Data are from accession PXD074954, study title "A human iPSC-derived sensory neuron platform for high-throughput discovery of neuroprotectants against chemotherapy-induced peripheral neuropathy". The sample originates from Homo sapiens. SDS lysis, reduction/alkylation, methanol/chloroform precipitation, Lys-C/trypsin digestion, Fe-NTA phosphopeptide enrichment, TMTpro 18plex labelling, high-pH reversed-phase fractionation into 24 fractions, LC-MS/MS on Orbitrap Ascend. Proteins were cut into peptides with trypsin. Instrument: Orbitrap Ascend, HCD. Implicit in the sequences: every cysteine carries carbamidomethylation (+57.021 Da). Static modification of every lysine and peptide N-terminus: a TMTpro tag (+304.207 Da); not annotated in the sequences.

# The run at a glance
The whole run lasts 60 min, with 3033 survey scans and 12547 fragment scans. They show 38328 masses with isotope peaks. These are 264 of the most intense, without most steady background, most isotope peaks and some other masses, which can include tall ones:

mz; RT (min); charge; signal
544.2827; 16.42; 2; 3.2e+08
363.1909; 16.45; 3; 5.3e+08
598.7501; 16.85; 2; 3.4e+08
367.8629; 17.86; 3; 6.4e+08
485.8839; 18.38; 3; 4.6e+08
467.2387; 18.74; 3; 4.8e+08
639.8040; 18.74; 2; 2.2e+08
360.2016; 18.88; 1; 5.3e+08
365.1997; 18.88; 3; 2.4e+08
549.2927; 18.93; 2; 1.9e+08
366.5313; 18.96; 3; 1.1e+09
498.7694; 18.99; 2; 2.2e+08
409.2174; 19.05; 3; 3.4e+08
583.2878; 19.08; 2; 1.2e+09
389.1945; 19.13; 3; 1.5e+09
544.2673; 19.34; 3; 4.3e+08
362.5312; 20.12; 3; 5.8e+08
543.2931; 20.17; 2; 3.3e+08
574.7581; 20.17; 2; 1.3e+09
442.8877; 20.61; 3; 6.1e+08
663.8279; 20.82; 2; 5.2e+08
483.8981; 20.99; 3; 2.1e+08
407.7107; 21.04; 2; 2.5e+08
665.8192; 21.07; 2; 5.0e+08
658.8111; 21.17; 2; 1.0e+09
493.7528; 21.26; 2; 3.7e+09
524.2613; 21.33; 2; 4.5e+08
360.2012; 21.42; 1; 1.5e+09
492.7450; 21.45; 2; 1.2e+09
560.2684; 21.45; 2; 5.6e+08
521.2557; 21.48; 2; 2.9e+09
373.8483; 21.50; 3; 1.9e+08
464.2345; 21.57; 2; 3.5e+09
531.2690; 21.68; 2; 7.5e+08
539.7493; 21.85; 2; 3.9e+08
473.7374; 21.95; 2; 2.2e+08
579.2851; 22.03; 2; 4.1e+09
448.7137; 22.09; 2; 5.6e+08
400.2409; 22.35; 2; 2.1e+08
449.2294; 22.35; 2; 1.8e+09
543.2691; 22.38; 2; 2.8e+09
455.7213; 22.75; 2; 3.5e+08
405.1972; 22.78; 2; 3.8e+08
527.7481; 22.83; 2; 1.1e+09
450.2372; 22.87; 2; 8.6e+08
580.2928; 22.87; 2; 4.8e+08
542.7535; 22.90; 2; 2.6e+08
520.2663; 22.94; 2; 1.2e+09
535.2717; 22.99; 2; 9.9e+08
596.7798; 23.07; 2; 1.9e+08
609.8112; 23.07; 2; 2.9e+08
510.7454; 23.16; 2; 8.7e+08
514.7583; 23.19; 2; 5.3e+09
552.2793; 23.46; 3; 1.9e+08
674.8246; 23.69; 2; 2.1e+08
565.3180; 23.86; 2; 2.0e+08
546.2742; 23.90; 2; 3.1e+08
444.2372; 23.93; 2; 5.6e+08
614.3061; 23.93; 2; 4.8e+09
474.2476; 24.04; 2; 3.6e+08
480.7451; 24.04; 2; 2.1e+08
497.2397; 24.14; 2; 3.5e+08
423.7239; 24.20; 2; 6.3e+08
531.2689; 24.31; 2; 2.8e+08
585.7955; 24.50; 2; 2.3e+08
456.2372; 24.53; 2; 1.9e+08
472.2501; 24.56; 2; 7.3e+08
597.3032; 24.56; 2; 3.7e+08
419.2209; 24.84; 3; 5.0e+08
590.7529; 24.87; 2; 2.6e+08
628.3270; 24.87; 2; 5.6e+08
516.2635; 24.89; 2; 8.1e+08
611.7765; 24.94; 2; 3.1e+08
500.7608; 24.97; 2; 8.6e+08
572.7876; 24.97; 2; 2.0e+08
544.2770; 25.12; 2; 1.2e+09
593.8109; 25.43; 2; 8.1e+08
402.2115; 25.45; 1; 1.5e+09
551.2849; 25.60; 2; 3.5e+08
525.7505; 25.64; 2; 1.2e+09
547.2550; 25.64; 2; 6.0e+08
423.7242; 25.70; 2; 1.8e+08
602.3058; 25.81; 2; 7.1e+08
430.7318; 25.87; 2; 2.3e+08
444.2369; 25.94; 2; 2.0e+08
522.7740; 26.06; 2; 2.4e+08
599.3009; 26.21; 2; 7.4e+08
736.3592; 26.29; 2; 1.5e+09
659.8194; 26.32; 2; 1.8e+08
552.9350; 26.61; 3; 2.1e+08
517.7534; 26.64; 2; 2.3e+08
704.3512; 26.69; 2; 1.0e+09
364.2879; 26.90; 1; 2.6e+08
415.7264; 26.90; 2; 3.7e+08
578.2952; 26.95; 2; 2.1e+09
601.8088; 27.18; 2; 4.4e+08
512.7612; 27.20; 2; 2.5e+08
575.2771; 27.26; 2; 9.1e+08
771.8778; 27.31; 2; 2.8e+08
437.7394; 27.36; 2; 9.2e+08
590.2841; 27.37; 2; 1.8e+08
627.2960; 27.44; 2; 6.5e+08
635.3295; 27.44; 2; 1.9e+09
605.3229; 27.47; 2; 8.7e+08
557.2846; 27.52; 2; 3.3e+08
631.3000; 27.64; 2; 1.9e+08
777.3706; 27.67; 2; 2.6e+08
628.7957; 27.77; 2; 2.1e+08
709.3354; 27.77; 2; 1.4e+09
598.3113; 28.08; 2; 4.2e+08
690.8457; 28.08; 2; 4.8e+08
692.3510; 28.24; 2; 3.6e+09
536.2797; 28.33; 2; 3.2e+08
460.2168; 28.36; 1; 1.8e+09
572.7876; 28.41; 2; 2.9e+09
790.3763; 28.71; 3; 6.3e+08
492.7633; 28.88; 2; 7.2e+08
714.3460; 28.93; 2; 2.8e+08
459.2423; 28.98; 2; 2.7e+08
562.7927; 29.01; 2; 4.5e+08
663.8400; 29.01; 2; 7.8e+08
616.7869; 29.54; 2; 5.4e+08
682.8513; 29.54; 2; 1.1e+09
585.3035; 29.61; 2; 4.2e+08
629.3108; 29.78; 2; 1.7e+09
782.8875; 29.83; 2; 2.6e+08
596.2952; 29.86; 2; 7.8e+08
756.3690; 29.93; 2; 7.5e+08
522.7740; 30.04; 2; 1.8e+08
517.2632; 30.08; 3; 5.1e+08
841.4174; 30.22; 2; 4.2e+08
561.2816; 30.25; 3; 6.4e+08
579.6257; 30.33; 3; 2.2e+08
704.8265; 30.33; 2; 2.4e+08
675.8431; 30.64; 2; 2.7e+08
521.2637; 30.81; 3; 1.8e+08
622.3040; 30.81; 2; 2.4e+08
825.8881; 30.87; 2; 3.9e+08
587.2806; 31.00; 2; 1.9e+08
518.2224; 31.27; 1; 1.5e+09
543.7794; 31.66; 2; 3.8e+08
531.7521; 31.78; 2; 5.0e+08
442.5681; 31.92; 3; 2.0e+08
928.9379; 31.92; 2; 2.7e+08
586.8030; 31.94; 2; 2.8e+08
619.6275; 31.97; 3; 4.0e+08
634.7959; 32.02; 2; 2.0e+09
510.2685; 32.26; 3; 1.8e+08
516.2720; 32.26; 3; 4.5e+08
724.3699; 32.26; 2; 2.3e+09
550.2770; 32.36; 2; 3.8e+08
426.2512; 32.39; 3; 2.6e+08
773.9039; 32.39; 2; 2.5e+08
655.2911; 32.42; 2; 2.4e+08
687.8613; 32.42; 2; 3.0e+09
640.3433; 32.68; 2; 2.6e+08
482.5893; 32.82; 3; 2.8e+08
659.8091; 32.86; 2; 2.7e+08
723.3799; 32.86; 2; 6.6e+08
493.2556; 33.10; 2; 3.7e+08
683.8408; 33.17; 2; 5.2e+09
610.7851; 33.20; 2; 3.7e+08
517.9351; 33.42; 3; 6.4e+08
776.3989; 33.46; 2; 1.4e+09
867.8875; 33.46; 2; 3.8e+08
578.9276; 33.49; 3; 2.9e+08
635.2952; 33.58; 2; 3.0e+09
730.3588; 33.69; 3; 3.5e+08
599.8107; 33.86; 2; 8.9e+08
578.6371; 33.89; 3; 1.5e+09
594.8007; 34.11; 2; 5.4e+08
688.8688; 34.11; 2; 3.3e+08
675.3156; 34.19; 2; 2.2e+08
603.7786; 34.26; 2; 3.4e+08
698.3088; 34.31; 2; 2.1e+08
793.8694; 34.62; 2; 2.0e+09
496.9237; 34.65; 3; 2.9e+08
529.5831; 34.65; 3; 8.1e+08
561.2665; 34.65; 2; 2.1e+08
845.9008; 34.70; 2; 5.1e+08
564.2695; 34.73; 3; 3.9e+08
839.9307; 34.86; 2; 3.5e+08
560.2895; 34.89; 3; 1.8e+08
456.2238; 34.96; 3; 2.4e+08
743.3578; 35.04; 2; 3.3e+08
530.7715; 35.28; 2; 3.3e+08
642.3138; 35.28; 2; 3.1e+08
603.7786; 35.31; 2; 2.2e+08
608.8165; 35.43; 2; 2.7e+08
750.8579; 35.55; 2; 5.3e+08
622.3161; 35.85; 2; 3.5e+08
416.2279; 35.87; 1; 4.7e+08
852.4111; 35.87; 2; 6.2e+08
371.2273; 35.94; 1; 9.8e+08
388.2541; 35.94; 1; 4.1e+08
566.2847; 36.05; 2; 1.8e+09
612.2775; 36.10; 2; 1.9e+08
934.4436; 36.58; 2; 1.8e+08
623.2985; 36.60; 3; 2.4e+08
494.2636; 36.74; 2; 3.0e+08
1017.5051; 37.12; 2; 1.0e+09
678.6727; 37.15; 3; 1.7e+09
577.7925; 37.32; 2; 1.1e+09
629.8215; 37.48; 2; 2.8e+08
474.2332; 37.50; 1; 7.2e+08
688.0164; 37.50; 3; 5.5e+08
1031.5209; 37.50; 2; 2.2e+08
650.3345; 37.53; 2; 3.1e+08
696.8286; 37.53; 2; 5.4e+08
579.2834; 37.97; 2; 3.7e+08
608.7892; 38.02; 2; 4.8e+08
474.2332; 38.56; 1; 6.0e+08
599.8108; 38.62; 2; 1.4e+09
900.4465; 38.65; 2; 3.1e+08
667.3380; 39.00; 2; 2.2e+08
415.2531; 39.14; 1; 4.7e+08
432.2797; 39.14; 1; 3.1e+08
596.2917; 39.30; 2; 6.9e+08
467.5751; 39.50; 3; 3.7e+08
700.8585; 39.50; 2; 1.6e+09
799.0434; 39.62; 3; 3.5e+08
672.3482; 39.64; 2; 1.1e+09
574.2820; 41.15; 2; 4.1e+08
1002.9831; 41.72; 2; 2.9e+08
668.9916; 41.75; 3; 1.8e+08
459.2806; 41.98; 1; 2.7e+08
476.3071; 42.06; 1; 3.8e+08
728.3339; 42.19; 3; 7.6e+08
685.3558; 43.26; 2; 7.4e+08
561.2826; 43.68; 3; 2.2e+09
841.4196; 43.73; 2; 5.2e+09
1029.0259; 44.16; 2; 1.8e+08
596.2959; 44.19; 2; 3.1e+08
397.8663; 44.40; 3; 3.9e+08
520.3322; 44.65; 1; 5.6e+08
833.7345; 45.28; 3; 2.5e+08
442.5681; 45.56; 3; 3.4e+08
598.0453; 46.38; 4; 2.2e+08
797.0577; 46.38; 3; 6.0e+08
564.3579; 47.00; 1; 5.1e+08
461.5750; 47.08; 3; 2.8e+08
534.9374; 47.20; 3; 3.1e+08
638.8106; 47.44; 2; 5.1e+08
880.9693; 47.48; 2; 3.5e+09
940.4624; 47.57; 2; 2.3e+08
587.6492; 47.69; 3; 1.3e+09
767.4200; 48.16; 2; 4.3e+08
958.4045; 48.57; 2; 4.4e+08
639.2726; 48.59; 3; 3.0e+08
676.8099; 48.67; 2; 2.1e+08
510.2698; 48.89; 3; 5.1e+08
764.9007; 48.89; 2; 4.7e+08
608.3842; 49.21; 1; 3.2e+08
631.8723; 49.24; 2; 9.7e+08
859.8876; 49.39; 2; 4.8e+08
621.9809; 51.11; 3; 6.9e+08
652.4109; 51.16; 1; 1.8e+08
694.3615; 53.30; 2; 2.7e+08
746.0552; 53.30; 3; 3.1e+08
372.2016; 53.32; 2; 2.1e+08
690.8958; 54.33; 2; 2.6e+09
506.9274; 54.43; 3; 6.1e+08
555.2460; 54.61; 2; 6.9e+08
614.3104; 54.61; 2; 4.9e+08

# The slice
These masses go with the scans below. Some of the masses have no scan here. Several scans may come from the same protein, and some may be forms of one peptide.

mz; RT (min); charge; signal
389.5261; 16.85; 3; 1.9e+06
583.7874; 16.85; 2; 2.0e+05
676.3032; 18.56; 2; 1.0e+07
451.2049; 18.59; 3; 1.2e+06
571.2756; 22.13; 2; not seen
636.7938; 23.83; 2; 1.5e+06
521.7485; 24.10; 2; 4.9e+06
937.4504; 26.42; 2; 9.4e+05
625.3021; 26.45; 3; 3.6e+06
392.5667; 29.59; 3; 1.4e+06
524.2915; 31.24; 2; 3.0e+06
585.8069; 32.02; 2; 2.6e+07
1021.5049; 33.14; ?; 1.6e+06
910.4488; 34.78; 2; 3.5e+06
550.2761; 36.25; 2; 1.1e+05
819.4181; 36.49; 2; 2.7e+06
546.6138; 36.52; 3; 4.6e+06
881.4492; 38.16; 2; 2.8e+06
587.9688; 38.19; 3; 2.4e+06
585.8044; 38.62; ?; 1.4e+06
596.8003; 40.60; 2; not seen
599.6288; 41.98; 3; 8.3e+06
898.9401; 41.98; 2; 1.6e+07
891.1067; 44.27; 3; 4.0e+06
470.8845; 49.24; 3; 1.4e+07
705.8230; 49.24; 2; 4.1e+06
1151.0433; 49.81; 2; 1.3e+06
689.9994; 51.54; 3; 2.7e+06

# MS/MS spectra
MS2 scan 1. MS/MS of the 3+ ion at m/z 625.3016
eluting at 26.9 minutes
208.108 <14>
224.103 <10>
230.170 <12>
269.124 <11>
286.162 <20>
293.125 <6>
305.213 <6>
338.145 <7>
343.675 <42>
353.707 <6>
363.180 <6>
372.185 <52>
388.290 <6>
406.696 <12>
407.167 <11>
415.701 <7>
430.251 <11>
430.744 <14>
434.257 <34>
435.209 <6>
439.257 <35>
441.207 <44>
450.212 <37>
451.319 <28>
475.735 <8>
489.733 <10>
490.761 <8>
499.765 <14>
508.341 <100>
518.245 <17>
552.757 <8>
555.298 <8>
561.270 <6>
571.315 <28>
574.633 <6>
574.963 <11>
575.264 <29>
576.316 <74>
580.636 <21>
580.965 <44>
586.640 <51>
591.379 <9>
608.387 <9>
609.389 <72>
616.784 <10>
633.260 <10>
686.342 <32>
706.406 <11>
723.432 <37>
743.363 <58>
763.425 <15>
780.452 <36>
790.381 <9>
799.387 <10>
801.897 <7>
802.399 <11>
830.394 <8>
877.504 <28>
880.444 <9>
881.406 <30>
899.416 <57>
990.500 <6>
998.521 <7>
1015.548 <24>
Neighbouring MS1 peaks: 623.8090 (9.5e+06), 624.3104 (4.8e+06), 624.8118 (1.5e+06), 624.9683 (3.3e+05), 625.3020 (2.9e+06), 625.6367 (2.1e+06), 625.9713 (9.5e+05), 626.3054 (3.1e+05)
Plausible peptides: {"EHDGSS[Phospho]PGNTGK": "good, 95%"}
Source protein: Zinc finger and BTB domain-containing protein 38 (ZBTB38, Q8NAP3)
Peak labels:
269.124 → internal-PGN
286.162 → b(2)(2+)
305.213 → whole tag
343.675 → b(3)(2+)
353.707 → y(4)-NH3(2+)
363.180 → b(4)-H2O(2+)
372.185 → b(4)(2+)
406.696 → b(5)-H2O(2+)
415.701 → b(5)(2+)
430.251 → y(6)-H2O(2+)
430.744 → y(6)-NH3(2+)
434.257 → b(1)
439.257 → y(6)(2+)
450.212 → b(6)-H3PO4(2+)
451.319 → y(1)
508.341 → y(2)
571.315 → b(2)
591.379 → y(3)-H2O
609.389 → y(3)
633.260 → b(9)(2+)
686.342 → b(3)
706.406 → y(4)-NH3
723.432 → y(4)
743.363 → b(4)
763.425 → y(5)-NH3
780.452 → y(5)
802.399 → a(5)
830.394 → b(5)
877.504 → y(6)
899.416 → b(6)-H3PO4

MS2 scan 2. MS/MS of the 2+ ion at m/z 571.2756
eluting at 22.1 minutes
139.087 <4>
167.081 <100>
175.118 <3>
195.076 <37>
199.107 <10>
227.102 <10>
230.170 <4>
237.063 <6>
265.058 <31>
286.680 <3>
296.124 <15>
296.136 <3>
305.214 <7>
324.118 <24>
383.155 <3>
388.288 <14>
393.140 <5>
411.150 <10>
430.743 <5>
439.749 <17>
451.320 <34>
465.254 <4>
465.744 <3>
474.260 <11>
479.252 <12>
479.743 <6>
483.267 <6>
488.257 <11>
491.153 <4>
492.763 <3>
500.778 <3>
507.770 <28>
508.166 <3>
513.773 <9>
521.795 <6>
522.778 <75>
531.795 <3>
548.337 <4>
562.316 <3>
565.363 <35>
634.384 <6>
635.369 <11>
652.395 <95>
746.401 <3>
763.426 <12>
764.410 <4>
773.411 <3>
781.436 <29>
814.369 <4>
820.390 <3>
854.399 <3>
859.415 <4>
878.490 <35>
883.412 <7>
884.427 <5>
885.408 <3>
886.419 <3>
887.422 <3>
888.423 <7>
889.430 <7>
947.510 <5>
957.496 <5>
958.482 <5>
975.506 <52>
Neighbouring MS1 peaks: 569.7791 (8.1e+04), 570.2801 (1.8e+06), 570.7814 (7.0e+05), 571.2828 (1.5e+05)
Plausible peptides: none found

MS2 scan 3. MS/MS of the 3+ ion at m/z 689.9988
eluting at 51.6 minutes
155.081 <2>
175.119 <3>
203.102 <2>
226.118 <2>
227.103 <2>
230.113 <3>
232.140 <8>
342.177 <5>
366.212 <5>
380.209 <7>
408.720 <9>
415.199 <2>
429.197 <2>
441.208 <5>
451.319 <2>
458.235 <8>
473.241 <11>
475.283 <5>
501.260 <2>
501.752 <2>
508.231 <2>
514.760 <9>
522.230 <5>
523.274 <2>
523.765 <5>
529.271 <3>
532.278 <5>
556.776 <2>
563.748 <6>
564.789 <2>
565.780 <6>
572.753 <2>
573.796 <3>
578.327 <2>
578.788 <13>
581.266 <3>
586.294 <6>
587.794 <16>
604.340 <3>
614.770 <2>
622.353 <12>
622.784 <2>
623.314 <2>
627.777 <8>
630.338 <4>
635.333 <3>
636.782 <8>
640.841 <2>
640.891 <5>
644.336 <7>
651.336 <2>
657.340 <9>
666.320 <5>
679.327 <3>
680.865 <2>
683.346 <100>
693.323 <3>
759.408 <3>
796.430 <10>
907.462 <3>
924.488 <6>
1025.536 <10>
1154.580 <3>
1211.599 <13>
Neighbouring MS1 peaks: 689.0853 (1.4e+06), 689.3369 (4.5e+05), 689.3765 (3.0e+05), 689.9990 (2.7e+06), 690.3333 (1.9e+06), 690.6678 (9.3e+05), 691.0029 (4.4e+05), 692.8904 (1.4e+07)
Plausible peptides: not identified

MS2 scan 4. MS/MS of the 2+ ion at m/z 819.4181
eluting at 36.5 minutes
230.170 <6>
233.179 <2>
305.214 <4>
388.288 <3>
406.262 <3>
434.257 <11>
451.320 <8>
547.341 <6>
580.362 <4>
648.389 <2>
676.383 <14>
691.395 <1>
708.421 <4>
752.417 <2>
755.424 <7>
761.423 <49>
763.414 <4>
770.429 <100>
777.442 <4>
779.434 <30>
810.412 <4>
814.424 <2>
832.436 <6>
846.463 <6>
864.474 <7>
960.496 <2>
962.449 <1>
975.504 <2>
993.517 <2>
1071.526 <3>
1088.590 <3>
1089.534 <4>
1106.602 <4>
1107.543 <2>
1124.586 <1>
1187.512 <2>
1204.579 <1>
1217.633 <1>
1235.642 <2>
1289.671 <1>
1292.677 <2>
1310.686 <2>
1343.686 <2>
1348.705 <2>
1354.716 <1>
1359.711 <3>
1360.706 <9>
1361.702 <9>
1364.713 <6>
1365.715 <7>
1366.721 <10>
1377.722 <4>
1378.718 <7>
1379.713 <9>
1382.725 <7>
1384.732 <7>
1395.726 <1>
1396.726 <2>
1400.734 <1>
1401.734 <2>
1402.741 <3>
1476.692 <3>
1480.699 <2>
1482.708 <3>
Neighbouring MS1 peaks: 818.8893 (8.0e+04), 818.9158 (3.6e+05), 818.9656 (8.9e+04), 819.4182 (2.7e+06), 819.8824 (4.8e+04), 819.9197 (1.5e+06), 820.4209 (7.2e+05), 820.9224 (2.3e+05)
Plausible peptides: {"ELESS[Phospho]QEK": "firm, 98%"}
Source protein: Neuron navigator 1 (NAV1, Q8NEY1)
Peak labels:
305.214 → whole tag
406.262 → a(1)
434.257 → b(1)
451.320 → y(1)
547.341 → b(2)
580.362 → y(2)
648.389 → a(3)
676.383 → b(3)
691.395 → y(3)-NH3
708.421 → y(3)
763.414 → b(4)
770.429 → precursor-H3PO4(2+)
777.442 → y(4)-H3PO4
810.412 → precursor-H2O(2+)
832.436 → b(5)-H3PO4
864.474 → y(5)-H3PO4
960.496 → b(6)-H3PO4
962.449 → y(5)
993.517 → y(6)-H3PO4
1089.534 → b(7)-H3PO4
1106.602 → y(7)-H3PO4
1187.512 → b(7)
1204.579 → y(7)

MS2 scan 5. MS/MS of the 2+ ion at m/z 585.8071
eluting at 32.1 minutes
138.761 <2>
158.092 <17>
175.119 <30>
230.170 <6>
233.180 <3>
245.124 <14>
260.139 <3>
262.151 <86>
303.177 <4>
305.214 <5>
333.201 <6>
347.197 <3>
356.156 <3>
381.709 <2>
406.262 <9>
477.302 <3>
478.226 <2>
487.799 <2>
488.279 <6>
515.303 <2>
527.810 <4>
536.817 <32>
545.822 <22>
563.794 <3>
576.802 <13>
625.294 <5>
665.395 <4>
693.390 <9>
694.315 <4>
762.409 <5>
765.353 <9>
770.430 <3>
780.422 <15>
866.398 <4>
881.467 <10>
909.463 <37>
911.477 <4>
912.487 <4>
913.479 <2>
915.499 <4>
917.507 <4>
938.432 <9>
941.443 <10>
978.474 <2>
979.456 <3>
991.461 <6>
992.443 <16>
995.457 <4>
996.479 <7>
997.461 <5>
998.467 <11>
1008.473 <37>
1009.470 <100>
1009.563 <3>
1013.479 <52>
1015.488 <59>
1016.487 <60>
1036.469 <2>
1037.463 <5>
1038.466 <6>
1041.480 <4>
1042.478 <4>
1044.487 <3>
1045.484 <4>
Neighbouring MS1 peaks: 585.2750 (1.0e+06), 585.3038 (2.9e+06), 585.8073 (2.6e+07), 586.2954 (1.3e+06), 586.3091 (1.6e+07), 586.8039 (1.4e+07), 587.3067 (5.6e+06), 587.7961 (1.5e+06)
Plausible peptides: {"TAS[Dehydrated]FSESR": "good, 90%"}
Source protein: ATP-citrate synthase (ACLY, P53396)
Peak labels:
158.092 → y(1)-NH3
175.119 → y(1)
245.124 → y(2)-NH3
262.151 → y(2)
305.214 → whole tag
406.262 → b(1)
477.302 → b(2)
478.226 → y(4)
576.802 → precursor-H2O(2+)
625.294 → y(5)
665.395 → a(4)
693.390 → b(4)
694.315 → y(6)
762.409 → b(5)-H2O
765.353 → y(7)
780.422 → b(5)
881.467 → a(6)
909.463 → b(6)

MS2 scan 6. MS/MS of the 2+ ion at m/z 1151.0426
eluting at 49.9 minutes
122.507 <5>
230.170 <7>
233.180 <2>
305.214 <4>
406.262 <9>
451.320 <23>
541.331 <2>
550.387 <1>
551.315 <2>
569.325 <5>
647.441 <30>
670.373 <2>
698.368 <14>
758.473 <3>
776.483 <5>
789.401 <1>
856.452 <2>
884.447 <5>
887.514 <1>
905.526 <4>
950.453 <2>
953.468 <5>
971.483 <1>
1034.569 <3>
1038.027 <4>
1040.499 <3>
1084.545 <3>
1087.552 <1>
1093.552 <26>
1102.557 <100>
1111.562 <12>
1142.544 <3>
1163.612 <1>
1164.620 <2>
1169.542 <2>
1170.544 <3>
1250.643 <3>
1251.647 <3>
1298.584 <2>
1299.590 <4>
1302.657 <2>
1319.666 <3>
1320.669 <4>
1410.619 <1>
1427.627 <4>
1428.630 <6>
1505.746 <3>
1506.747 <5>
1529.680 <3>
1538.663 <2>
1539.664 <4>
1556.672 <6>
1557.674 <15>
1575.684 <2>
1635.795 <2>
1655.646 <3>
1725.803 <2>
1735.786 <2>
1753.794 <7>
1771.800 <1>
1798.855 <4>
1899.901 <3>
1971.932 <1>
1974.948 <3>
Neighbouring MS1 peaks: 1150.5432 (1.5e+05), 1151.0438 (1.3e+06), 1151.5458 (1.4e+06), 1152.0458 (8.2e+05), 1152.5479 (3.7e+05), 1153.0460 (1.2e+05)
Plausible peptides: {"TYEWS[Phospho]SEEEEPVK": "fair, 75%", "TYEWSS[Phospho]EEEEPVK": "speculative, 25%"}
Source protein: Atlastin-1 (ATL1, Q8WXF7)
Peak labels, taking the likeliest candidate:
305.214 → whole tag
406.262 → b(1)
451.320 → y(1)
541.331 → a(2)
550.387 → y(2)
551.315 → b(2)-H2O
569.325 → b(2)
647.441 → y(3)
670.373 → a(3)
698.368 → b(3)
758.473 → y(4)-H2O
776.483 → y(4)
856.452 → a(4)
884.447 → b(4)
887.514 → y(5)-H2O
905.526 → y(5)
953.468 → b(5)-H3PO4
1034.569 → y(6)
1040.499 → b(6)-H3PO4
1163.612 → y(7)
1164.620 → y(7) isotope
1169.542 → b(7)-H3PO4
1170.544 → b(7)-H3PO4 isotope
1250.643 → y(8)
1251.647 → y(8) isotope
1298.584 → b(8)-H3PO4
1319.666 → y(9)-H3PO4
1427.627 → b(9)-H3PO4
1428.630 → b(9)-H3PO4 isotope
1505.746 → y(10)-H3PO4
1556.672 → b(10)-H3PO4

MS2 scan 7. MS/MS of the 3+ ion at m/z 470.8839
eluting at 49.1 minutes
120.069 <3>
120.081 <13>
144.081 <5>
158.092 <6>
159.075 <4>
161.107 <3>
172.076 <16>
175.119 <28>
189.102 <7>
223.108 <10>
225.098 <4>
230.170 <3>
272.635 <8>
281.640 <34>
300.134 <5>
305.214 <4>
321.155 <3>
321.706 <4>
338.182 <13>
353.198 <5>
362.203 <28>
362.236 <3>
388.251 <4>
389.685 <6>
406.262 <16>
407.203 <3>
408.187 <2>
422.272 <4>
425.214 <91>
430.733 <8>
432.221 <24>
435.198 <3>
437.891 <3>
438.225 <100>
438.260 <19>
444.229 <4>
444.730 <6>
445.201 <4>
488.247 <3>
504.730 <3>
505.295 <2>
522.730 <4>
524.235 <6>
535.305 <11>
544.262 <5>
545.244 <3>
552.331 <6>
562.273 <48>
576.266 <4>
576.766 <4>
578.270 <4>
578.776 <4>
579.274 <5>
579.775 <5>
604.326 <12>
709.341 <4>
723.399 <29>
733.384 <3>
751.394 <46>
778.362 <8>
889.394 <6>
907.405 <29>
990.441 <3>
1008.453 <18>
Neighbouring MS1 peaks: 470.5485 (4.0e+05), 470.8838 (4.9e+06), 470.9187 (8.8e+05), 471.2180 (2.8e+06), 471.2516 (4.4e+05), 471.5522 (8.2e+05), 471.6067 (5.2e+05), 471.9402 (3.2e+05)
Plausible peptides: {"TES[Phospho]FHSYR": "firm, 99%"}
Source protein: BTB/POZ domain-containing protein KCTD3 (KCTD3, Q9Y597)
Peak labels:
120.081 → immonium F
158.092 → y(1)-NH3
175.119 → y(1)
225.098 → internal-HS
272.635 → y(4)-H2O(2+)
281.640 → y(4)(2+)
305.214 → whole tag
321.155 → y(2)-NH3
338.182 → y(2)
389.685 → y(6)-H3PO4(2+)
406.262 → b(1)
407.203 → y(3)-H2O
408.187 → y(3)-NH3
425.214 → y(3)
438.225 → precursor-H3PO4(3+)
444.730 → b(5)-H3PO4(2+)
488.247 → b(6)-H3PO4(2+)
535.305 → b(2)
544.262 → y(4)-H2O
545.244 → y(4)-NH3
562.273 → y(4)
604.326 → b(3)-H3PO4
709.341 → y(5)
751.394 → b(4)-H3PO4
778.362 → y(6)-H3PO4
907.405 → y(7)-H3PO4

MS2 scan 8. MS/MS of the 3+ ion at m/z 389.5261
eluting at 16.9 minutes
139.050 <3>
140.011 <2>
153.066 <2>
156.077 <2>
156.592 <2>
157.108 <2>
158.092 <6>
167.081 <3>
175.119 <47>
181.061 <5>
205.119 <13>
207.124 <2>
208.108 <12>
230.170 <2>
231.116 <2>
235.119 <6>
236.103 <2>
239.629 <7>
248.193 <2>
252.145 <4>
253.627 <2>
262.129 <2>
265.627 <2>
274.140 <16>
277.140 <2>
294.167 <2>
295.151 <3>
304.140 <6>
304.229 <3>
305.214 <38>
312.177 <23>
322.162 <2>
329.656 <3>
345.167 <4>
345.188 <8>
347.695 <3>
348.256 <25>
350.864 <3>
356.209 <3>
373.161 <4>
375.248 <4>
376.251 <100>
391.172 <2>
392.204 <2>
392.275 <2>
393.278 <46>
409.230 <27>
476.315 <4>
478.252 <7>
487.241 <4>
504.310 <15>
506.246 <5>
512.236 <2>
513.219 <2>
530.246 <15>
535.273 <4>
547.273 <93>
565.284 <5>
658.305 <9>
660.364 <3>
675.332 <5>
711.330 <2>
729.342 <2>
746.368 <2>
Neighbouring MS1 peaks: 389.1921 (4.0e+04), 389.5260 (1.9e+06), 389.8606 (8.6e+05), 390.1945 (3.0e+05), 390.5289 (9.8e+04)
Plausible peptides: {"AQSS[Phospho]PHR": "firm, 98%"}
Source protein: Tubulinyl-Tyr carboxypeptidase 1 (VASH1, Q7L8A9)
Peak labels:
156.592 → y(2)(2+)
157.108 → y(1)-H2O
158.092 → y(1)-NH3
175.119 → y(1)
205.119 → y(3)(2+)
207.124 → internal-PH-CO
235.119 → internal-PH
239.629 → y(4)-H3PO4(2+)
294.167 → y(2)-H2O
295.151 → y(2)-NH3
305.214 → whole tag
312.177 → y(2)
348.256 → a(1)
376.251 → b(1)
392.204 → y(3)-NH3
409.230 → y(3)
476.315 → a(2)
478.252 → y(4)-H3PO4
504.310 → b(2)
565.284 → y(5)-H3PO4
660.364 → b(4)-H3PO4

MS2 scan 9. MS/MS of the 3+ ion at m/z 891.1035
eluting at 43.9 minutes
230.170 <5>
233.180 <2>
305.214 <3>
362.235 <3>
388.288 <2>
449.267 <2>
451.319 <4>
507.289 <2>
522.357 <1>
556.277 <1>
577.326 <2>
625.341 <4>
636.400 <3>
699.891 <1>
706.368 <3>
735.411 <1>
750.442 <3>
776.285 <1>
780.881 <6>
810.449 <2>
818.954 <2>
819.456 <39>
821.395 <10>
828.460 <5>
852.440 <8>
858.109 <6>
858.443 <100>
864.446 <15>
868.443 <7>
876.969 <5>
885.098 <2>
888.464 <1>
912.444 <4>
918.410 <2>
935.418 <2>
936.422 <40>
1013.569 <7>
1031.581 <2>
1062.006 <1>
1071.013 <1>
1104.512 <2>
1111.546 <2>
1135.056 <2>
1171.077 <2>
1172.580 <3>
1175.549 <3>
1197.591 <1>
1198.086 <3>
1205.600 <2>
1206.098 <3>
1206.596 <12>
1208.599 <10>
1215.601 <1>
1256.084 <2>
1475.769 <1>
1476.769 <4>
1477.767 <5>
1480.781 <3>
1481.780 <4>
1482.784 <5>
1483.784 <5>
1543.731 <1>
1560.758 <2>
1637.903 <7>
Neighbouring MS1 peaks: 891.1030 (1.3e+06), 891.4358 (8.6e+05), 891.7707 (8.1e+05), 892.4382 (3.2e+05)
Plausible peptides: {"GSQEDDPAATQRPPS[Phospho]NGGAK": "firm, 99%"}
Source protein: Transcription factor 20 (TCF20, Q9UGU0)
Peak labels:
305.214 → whole tag
362.235 → b(1)
449.267 → b(2)
451.319 → y(1)
507.289 → y(8)-H3PO4(2+)
522.357 → y(2)
556.277 → y(8)(2+)
577.326 → b(3)
625.341 → internal-PAATQR
636.400 → y(4)
699.891 → y(11)-H3PO4(2+)
706.368 → b(4)
735.411 → y(12)-H3PO4(2+)
750.442 → y(5)
780.881 → b(12)(2+)
821.395 → b(5)
858.443 → precursor-H3PO4(3+)
868.443 → y(14)(2+)
876.969 → y(15)-H3PO4(2+)
885.098 → precursor-H2O(3+)
912.444 → b(15)-H3PO4(2+)
918.410 → b(6)-H2O
936.422 → b(6)
1013.569 → y(8)-H3PO4
1062.006 → b(19)-H3PO4(2+)
1104.512 → b(8)
1111.546 → y(8)
1175.549 → b(9)
1543.731 → b(12)-NH3
1560.758 → b(12)
1637.903 → y(14)-H3PO4

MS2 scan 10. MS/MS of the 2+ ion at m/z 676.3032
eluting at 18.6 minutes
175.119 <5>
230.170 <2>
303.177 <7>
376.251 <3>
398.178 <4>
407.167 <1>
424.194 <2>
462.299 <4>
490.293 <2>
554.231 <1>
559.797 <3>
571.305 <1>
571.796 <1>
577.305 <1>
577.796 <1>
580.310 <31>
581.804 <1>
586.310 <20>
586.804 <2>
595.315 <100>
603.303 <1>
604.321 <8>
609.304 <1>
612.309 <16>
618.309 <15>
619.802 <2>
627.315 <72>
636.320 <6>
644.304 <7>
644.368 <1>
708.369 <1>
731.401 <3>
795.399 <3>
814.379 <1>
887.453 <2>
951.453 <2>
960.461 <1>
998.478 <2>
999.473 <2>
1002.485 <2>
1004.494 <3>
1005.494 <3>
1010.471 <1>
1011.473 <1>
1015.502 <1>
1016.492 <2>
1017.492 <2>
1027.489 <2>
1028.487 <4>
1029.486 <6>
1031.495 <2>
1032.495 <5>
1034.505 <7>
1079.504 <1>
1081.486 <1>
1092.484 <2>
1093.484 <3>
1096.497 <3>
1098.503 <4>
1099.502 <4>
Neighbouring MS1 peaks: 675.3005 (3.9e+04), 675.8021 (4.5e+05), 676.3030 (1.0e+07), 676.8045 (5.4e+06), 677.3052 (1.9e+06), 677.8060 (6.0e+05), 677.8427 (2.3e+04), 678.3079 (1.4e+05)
Plausible peptides: {"ANM[Oxidation]ASSS[Phospho]QR": "tentative, 55%", "ANM[Oxidation]ASS[Phospho]SQR": "tentative, 40%"}
Source protein: Centrin-2 (CETN2, P41208)
Peak labels, taking the likeliest candidate:
175.119 → y(1)
303.177 → y(2)
376.251 → b(1)
462.299 → a(2)
490.293 → b(2)
627.315 → precursor-H3PO4(2+)
644.304 → precursor-CH4SO(2+)
644.368 → b(4)-CH4SO
708.369 → b(4)
731.401 → b(5)-CH4SO
795.399 → b(5)
951.453 → b(7)-H3PO4
1079.504 → b(8)-H3PO4

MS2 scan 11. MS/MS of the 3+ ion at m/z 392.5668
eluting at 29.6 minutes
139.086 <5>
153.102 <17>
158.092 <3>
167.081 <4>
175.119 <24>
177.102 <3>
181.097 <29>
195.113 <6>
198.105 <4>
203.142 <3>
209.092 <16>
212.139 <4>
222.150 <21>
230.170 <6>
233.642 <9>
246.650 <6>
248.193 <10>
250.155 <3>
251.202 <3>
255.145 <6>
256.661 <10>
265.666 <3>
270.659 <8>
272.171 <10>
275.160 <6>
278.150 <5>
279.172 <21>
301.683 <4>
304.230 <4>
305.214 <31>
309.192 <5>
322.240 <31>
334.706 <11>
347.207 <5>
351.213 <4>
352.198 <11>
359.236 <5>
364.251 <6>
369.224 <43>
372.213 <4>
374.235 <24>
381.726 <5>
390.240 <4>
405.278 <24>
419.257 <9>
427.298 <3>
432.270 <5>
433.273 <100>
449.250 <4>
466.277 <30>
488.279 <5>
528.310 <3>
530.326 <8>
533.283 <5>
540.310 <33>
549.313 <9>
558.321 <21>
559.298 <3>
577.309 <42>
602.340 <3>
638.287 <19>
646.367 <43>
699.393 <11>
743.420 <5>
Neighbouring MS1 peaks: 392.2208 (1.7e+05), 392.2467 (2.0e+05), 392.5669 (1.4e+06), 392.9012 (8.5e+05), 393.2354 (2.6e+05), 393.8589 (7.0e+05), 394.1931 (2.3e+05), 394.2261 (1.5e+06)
Plausible peptides: {"QPPT[Dehydrated]PPPR": "good, 90%"}
Source protein: Rho guanine nucleotide exchange factor 17 (ARHGEF17, Q96PE2)
Peak labels:
153.102 → internal-PT[Dehydrated]-CO
158.092 → y(1)-NH3
175.119 → y(1)
181.097 → internal-PT[Dehydrated]
195.113 → internal-PP
233.642 → y(4)(2+)
255.145 → y(2)-NH3
272.171 → y(2)
275.160 → y(5)(2+)
278.150 → internal-PPT[Dehydrated]
305.214 → whole tag
351.213 → y(3)-H2O
352.198 → y(3)-NH3
369.224 → y(3)
372.213 → y(7)(2+)
405.278 → a(1)
433.273 → b(1)
449.250 → y(4)-NH3
466.277 → y(4)
530.326 → b(2)
549.313 → y(5)
646.367 → y(6)
743.420 → y(7)

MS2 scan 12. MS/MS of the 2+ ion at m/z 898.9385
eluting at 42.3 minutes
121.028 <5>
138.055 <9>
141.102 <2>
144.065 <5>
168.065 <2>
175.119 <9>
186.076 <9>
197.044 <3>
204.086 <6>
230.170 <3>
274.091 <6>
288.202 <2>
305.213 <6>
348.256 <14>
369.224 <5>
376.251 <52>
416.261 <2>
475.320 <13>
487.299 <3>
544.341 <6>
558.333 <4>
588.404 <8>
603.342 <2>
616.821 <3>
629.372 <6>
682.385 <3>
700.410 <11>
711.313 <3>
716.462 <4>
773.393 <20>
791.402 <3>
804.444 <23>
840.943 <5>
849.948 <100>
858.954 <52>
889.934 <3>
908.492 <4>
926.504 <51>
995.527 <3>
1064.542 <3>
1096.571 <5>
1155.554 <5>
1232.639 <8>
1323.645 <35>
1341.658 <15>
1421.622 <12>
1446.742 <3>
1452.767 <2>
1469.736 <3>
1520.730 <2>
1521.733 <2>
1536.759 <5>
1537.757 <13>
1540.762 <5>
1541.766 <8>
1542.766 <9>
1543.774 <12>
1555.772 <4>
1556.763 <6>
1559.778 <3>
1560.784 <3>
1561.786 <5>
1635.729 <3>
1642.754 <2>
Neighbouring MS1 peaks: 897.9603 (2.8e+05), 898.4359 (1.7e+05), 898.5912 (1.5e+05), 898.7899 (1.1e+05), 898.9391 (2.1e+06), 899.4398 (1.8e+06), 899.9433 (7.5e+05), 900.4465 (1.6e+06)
Plausible peptides: {"APACS[Phospho]PEAAAAQLR": "firm, 99%"}
Source protein: F-BAR domain only protein 1 (FCHO1, O14526)
Peak labels:
175.119 → y(1)
288.202 → y(2)
305.213 → whole tag
348.256 → a(1)
376.251 → b(1)
416.261 → y(3)
487.299 → y(4)
544.341 → b(3)
558.333 → y(5)
629.372 → y(6)
700.410 → y(7)
711.313 → y(13)(2+)
773.393 → b(5)-H3PO4
849.948 → precursor-H3PO4(2+)
889.934 → precursor-H2O(2+)
908.492 → y(9)-H2O
926.504 → y(9)
995.527 → y(10)-H3PO4
1155.554 → y(11)-H3PO4
1323.645 → y(13)-H3PO4
1421.622 → y(13)

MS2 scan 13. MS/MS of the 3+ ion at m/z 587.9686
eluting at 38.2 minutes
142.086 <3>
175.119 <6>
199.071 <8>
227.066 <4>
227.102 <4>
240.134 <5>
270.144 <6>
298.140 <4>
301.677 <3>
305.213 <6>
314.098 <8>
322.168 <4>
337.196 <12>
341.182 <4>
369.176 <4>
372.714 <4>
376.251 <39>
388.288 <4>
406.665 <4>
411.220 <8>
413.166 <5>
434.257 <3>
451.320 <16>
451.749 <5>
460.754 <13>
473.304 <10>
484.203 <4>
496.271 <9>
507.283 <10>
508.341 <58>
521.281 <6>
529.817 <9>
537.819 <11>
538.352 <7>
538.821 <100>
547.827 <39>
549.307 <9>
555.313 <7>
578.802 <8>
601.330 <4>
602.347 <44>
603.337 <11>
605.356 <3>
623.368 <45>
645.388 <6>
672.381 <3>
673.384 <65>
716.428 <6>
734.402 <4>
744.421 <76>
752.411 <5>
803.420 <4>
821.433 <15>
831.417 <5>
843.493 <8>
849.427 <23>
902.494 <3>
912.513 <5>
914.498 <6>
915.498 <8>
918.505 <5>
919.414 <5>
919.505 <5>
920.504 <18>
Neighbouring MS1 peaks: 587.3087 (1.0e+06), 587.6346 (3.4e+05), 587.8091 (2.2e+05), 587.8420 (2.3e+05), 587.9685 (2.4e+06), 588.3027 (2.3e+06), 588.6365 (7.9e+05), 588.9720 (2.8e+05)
Plausible peptides: {"APEAAVS[Phospho]EDGK": "firm, 99%"}
Source protein: Neuron navigator 1 (NAV1, Q8NEY1)
Peak labels:
227.102 → internal-PE
298.140 → internal-PEA
305.213 → whole tag
369.176 → internal-PEAA
376.251 → b(1)
411.220 → y(5)-H3PO4(2+)
451.320 → y(1)
460.754 → y(6)-H3PO4(2+)
473.304 → b(2)
496.271 → y(7)-H3PO4(2+)
508.341 → y(2)
555.313 → precursor-H3PO4(3+)
602.347 → b(3)
605.356 → y(3)-H2O
623.368 → y(3)
645.388 → a(4)
673.384 → b(4)
716.428 → a(5)
734.402 → y(4)-H2O
744.421 → b(5)
752.411 → y(4)
821.433 → y(5)-H3PO4
843.493 → b(6)
912.513 → b(7)-H3PO4
919.414 → y(5)
920.504 → y(6)-H3PO4

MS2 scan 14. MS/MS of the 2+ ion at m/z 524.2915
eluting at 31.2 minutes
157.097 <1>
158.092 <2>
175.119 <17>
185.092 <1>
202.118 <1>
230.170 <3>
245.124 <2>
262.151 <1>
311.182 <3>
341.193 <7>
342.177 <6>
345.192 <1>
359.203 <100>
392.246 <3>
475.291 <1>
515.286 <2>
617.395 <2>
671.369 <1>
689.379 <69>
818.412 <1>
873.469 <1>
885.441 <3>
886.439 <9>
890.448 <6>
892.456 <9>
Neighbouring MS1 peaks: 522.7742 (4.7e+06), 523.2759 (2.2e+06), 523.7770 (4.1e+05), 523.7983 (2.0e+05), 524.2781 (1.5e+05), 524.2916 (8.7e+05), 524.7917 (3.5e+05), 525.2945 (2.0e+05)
Plausible peptides: {"SLS[Dehydrated]DPSR": "fair, 80%"}
Source protein: Rho guanine nucleotide exchange factor 17 (ARHGEF17, Q96PE2), if the peptide is right
Peak labels:
157.097 → internal-PS-CO
158.092 → y(1)-NH3
175.119 → y(1)
185.092 → internal-PS
245.124 → y(2)-NH3
262.151 → y(2)
341.193 → y(3)-H2O
342.177 → y(3)-NH3
359.203 → y(3)
392.246 → b(1)
515.286 → precursor-H2O(2+)
671.369 → b(4)-H2O
689.379 → b(4)
873.469 → b(6)

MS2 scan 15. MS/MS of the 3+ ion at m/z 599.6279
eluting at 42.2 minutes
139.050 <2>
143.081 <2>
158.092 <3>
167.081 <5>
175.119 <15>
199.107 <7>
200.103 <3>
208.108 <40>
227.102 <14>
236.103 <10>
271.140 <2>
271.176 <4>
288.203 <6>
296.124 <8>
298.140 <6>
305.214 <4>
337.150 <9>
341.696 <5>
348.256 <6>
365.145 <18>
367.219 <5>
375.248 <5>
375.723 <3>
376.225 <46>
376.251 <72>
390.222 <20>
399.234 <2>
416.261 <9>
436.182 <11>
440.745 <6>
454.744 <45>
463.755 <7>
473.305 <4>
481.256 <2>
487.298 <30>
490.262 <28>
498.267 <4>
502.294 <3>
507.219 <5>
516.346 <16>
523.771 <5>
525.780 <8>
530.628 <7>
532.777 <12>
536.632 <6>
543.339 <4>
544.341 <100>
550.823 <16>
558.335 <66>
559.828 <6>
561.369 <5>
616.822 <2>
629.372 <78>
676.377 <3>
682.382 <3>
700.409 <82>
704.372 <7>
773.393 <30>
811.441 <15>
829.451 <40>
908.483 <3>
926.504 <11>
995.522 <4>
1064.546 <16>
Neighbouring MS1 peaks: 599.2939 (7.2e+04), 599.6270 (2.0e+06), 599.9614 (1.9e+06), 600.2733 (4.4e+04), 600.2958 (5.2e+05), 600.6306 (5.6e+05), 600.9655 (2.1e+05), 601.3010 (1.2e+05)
Same neutral mass as scan 12, at another charge and at about the same time. The peaks in common include scan 12's y(1), y(2), y(3), y(4), y(5), y(6), y(7) and y(9).
Plausible peptides: {"APACS[Phospho]PEAAAAQLR": "firm, 99%"}
Source protein: F-BAR domain only protein 1 (FCHO1, O14526)
Peak labels:
143.081 → internal-AA
158.092 → y(1)-NH3
175.119 → y(1)
199.107 → internal-PE-CO
200.103 → internal-AQ
227.102 → internal-PE
271.140 → internal-AAQ
271.176 → y(2)-NH3
288.203 → y(2)
298.140 → internal-PEA
305.214 → whole tag
348.256 → a(1)
376.251 → b(1)
399.234 → y(3)-NH3
416.261 → y(3)
463.755 → y(9)(2+)
473.305 → b(2)
487.298 → y(4)
498.267 → y(10)-H3PO4(2+)
516.346 → a(3)
544.341 → b(3)
558.335 → y(5)
629.372 → y(6)
676.377 → a(4)
700.409 → y(7)
704.372 → b(4)
773.393 → b(5)-H3PO4
811.441 → y(8)-H2O
829.451 → y(8)
926.504 → y(9)
995.522 → y(10)-H3PO4

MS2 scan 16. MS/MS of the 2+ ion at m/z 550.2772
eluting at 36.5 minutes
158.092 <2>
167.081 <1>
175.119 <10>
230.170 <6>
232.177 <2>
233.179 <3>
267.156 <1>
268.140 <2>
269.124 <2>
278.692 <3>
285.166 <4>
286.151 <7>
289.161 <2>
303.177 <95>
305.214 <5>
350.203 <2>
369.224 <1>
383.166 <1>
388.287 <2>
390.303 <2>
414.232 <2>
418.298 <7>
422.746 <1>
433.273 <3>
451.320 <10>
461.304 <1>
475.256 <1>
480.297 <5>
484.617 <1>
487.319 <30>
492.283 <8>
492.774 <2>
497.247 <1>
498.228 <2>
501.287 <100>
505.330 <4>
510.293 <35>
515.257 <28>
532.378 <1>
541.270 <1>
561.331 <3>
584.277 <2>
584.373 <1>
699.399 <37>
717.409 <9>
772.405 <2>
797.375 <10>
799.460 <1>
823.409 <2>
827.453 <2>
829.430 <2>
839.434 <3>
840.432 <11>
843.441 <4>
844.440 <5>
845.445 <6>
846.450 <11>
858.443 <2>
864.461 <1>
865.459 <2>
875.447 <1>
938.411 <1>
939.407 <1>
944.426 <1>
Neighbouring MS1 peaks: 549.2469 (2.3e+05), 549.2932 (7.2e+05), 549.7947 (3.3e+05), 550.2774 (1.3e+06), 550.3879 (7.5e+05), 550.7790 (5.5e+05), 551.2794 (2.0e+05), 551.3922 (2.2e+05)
Plausible peptides: {"LS[Phospho]GEGPR": "good, 90%"}
Source protein: Circadian-associated transcriptional repressor (CIART, Q8N365)
Peak labels:
158.092 → y(1)-NH3
175.119 → y(1)
305.214 → whole tag
390.303 → a(1)
418.298 → b(1)
487.319 → b(2)-H3PO4
497.247 → y(5)-H2O
498.228 → y(5)-NH3
501.287 → precursor-H3PO4(2+)
515.257 → y(5)
541.270 → precursor-H2O(2+)
584.277 → y(6)-H3PO4
827.453 → b(6)-H3PO4

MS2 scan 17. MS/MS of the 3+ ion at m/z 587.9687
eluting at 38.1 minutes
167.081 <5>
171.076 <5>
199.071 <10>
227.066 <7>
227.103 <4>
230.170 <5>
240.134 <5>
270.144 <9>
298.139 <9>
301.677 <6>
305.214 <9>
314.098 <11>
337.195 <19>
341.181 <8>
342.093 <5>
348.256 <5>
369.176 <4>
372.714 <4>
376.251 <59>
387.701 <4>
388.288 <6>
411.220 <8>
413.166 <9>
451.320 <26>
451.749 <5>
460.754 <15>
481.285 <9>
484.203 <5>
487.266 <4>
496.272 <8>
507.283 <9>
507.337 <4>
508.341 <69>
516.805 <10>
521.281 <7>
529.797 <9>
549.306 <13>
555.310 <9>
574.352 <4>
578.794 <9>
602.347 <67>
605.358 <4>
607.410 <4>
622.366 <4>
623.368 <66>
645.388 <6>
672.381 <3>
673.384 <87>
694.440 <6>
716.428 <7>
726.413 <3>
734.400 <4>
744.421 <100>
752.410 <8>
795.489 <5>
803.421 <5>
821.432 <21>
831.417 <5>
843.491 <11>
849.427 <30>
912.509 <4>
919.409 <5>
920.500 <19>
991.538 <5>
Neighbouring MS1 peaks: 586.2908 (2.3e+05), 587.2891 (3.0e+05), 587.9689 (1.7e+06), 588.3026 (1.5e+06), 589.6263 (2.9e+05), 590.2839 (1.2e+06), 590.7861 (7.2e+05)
The same precursor as scan 13 and at about the same time. The peaks in common include scan 13's b(4), b(5), b(6), y(1), y(2), y(3), y(4) and y(5).
Plausible peptides: {"APEAAVS[Phospho]EDGK": "firm, 99%"}
Source protein: Neuron navigator 1 (NAV1, Q8NEY1)
Peak labels:
227.103 → internal-PE
298.139 → internal-PEA
305.214 → whole tag
348.256 → a(1)
369.176 → internal-PEAA
376.251 → b(1)
411.220 → y(5)-H3PO4(2+)
451.320 → y(1)
460.754 → y(6)-H3PO4(2+)
496.272 → y(7)-H3PO4(2+)
508.341 → y(2)
555.310 → precursor-H3PO4(3+)
574.352 → a(3)
602.347 → b(3)
605.358 → y(3)-H2O
623.368 → y(3)
645.388 → a(4)
673.384 → b(4)
716.428 → a(5)
726.413 → b(5)-H2O
734.400 → y(4)-H2O
744.421 → b(5)
752.410 → y(4)
821.432 → y(5)-H3PO4
843.491 → b(6)
912.509 → b(7)-H3PO4
919.409 → y(5)
920.500 → y(6)-H3PO4
991.538 → y(7)-H3PO4

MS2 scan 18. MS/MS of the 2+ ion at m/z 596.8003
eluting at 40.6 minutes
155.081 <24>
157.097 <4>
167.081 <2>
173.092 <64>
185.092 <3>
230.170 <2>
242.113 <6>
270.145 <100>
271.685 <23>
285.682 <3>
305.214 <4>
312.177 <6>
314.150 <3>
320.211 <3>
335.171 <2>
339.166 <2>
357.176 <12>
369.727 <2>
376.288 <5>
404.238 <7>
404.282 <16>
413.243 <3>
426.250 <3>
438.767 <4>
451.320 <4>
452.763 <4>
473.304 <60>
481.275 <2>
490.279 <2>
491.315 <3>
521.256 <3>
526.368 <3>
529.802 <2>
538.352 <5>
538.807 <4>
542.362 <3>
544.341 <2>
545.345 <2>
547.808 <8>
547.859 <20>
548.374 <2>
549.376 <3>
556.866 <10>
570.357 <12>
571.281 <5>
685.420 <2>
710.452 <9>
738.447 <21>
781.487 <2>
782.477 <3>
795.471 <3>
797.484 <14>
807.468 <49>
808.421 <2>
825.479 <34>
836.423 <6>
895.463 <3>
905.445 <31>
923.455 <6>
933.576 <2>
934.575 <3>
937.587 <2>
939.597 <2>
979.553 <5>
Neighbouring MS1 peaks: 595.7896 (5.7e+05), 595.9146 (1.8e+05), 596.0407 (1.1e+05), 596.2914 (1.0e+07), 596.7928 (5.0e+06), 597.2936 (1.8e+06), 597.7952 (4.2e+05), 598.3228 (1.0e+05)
Plausible peptides: {"VS[Phospho]PPASPGP": "firm, 99%"}
Source protein: Cyanocobalamin reductase / alkylcobalamin dealkylase (MMACHC, Q9Y4U1)
Peak labels:
155.081 → y(2)-H2O
157.097 → internal-SP-CO
167.081 → internal-SP-H2O
173.092 → y(2)
185.092 → internal-SP
242.113 → internal-SPG
270.145 → y(3)
305.214 → whole tag
339.166 → y(4)-H2O
357.176 → y(4)
376.288 → a(1)
404.282 → b(1)
473.304 → b(2)-H3PO4
547.808 → precursor-H3PO4(2+)
570.357 → b(3)-H3PO4
571.281 → b(2)
738.447 → b(5)-H3PO4
825.479 → b(6)-H3PO4
836.423 → b(5)
895.463 → a(6)
905.445 → b(6)-H2O
923.455 → b(6)
979.553 → b(8)-H3PO4

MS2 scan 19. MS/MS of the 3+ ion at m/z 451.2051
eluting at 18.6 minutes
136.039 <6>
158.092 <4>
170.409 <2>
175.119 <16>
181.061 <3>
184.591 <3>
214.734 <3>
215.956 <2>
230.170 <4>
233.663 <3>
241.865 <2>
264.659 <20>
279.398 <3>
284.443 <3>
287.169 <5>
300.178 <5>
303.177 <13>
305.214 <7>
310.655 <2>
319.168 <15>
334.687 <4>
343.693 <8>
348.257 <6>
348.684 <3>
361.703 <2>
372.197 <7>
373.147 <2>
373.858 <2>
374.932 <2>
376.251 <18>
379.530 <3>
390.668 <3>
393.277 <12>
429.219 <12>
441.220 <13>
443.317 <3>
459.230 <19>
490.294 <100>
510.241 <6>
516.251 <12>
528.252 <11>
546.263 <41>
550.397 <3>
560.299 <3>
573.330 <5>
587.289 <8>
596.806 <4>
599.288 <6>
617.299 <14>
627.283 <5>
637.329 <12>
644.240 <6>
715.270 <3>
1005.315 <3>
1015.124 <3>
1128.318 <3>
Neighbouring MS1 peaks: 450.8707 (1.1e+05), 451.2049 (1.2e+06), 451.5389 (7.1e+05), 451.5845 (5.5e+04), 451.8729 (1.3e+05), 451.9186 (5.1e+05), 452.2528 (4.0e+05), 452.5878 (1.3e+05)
Plausible peptides: {"ANM[Oxidation]ASSS[Phospho]QR": "good, 85%", "ANM[Oxidation]ASS[Phospho]SQR": "speculative, 10%"}
Source protein: Centrin-2 (CETN2, P41208)
Peak labels, taking the likeliest candidate:
158.092 → y(1)-NH3
175.119 → y(1)
303.177 → y(2)
305.214 → whole tag
348.257 → a(1)
372.197 → y(3)-H3PO4
376.251 → b(1)
459.230 → y(4)-H3PO4
490.294 → b(2)
546.263 → y(5)-H3PO4
573.330 → b(3)-CH4SO
617.299 → y(6)-H3PO4
637.329 → b(3)
644.240 → y(5)
715.270 → y(6)

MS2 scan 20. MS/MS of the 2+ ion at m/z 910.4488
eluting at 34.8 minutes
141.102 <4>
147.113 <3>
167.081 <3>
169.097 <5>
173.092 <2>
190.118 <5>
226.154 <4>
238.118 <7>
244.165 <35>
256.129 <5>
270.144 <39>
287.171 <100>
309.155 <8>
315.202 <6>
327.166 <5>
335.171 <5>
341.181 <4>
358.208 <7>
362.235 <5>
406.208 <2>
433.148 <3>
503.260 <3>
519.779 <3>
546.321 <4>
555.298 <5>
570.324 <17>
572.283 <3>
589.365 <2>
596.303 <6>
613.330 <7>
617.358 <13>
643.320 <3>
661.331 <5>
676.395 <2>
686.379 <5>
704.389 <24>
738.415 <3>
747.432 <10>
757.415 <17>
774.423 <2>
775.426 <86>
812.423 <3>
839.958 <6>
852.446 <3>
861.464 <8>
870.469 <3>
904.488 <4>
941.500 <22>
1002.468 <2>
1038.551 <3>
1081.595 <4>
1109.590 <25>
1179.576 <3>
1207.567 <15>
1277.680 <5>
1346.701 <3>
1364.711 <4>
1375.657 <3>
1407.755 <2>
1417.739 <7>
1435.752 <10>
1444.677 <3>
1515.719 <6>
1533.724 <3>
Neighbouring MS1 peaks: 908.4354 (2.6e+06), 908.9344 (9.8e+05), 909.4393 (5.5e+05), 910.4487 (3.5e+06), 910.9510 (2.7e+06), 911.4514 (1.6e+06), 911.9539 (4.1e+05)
Plausible peptides: no confident match

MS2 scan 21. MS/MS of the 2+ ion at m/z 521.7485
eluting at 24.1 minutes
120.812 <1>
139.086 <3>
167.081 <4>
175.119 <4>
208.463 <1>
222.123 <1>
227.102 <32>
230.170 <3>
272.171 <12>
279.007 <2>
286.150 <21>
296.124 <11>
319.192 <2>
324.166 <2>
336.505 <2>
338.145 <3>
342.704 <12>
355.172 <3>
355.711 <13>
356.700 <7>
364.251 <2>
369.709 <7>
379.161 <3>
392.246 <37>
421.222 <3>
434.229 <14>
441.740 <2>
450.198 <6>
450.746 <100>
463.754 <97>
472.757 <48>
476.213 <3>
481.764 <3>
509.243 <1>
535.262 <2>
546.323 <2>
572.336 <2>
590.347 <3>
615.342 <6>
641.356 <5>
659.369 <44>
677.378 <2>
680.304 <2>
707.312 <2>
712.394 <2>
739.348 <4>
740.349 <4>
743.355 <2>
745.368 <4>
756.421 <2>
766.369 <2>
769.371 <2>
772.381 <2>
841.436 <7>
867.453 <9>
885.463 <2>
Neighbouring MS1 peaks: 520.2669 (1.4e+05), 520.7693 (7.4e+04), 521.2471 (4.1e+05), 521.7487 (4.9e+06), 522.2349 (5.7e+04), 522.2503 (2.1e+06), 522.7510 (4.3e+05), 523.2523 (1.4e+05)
Plausible peptides: no peptide assigned

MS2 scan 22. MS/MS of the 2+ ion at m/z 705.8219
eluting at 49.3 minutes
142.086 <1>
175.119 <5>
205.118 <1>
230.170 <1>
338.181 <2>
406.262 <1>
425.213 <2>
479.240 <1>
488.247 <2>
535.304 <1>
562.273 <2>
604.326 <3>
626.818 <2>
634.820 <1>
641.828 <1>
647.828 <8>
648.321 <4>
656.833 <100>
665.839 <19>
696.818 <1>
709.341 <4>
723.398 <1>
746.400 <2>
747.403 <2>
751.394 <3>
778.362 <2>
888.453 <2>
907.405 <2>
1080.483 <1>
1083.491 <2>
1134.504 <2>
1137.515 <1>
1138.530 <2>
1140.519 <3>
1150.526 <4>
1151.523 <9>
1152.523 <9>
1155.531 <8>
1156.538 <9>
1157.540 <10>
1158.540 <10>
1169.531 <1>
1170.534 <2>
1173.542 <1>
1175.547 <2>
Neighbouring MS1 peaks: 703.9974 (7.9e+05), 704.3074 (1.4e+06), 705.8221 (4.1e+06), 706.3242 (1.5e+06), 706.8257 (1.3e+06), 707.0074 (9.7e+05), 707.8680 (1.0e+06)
Same neutral mass as scan 7, at another charge and at about the same time. The peaks in common include scan 7's b(1), b(2), y(1), y(2), y(3), y(4) and y(5).
Plausible peptides: {"TES[Phospho]FHSYR": "firm, 99%"}
Source protein: BTB/POZ domain-containing protein KCTD3 (KCTD3, Q9Y597)
Peak labels:
175.119 → y(1)
338.181 → y(2)
406.262 → b(1)
425.213 → y(3)
488.247 → b(6)-H3PO4(2+)
535.304 → b(2)
562.273 → y(4)
604.326 → b(3)-H3PO4
656.833 → precursor-H3PO4(2+)
696.818 → precursor-H2O(2+)
709.341 → y(5)
751.394 → b(4)-H3PO4
778.362 → y(6)-H3PO4
888.453 → b(5)-H3PO4
907.405 → y(7)-H3PO4

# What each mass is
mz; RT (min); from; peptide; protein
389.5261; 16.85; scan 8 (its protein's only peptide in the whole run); AQSS[Phospho]PHR; VASH1 (rests on one peptide)
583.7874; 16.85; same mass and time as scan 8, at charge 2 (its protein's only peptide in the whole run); AQSS[Phospho]PHR; VASH1 (rests on one peptide)
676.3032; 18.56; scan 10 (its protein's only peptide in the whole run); ANM[Oxidation]ASSS[Phospho]QR (site uncertain); CETN2 (rests on one peptide)
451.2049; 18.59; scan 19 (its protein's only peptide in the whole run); ANM[Oxidation]ASSS[Phospho]QR (site uncertain); CETN2 (rests on one peptide)
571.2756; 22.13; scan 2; unknown; -
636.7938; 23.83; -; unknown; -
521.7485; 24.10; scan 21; unknown; -
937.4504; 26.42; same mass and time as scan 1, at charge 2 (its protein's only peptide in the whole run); EHDGSS[Phospho]PGNTGK; ZBTB38 (rests on one peptide)
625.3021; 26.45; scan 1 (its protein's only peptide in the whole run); EHDGSS[Phospho]PGNTGK; ZBTB38 (rests on one peptide)
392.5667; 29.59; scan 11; QPPT[Dehydrated]PPPR; ARHGEF17
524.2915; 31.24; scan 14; SLS[Dehydrated]DPSR (uncertain); ARHGEF17, if the peptide is right
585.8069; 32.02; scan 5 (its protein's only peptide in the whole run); TAS[Dehydrated]FSESR; ACLY (rests on one peptide)
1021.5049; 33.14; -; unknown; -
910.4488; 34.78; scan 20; unknown; -
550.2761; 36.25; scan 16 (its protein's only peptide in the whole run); LS[Phospho]GEGPR; CIART (rests on one peptide)
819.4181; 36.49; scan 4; ELESS[Phospho]QEK; NAV1
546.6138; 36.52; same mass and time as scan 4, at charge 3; ELESS[Phospho]QEK; NAV1
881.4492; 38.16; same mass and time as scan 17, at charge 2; APEAAVS[Phospho]EDGK; NAV1
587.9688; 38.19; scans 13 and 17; APEAAVS[Phospho]EDGK; NAV1
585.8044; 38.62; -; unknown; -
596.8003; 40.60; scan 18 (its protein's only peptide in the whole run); VS[Phospho]PPASPGP; MMACHC (rests on one peptide)
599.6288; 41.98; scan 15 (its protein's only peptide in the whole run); APACS[Phospho]PEAAAAQLR; FCHO1 (rests on one peptide)
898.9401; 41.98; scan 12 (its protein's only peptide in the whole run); APACS[Phospho]PEAAAAQLR; FCHO1 (rests on one peptide)
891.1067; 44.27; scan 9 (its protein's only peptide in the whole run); GSQEDDPAATQRPPS[Phospho]NGGAK; TCF20 (rests on one peptide)
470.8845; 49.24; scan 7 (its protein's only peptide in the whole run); TES[Phospho]FHSYR; KCTD3 (rests on one peptide)
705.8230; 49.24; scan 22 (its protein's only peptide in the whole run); TES[Phospho]FHSYR; KCTD3 (rests on one peptide)
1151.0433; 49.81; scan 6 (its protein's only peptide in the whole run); TYEWS[Phospho]SEEEEPVK (site uncertain); ATL1 (rests on one peptide)
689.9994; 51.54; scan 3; unknown; -

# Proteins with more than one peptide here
- Scans 4, 13 and 17: 2 peptides of Neuron navigator 1 (NAV1, Q8NEY1). These scans cover residues 188-198 and 1089-1096 of its 1877 residues.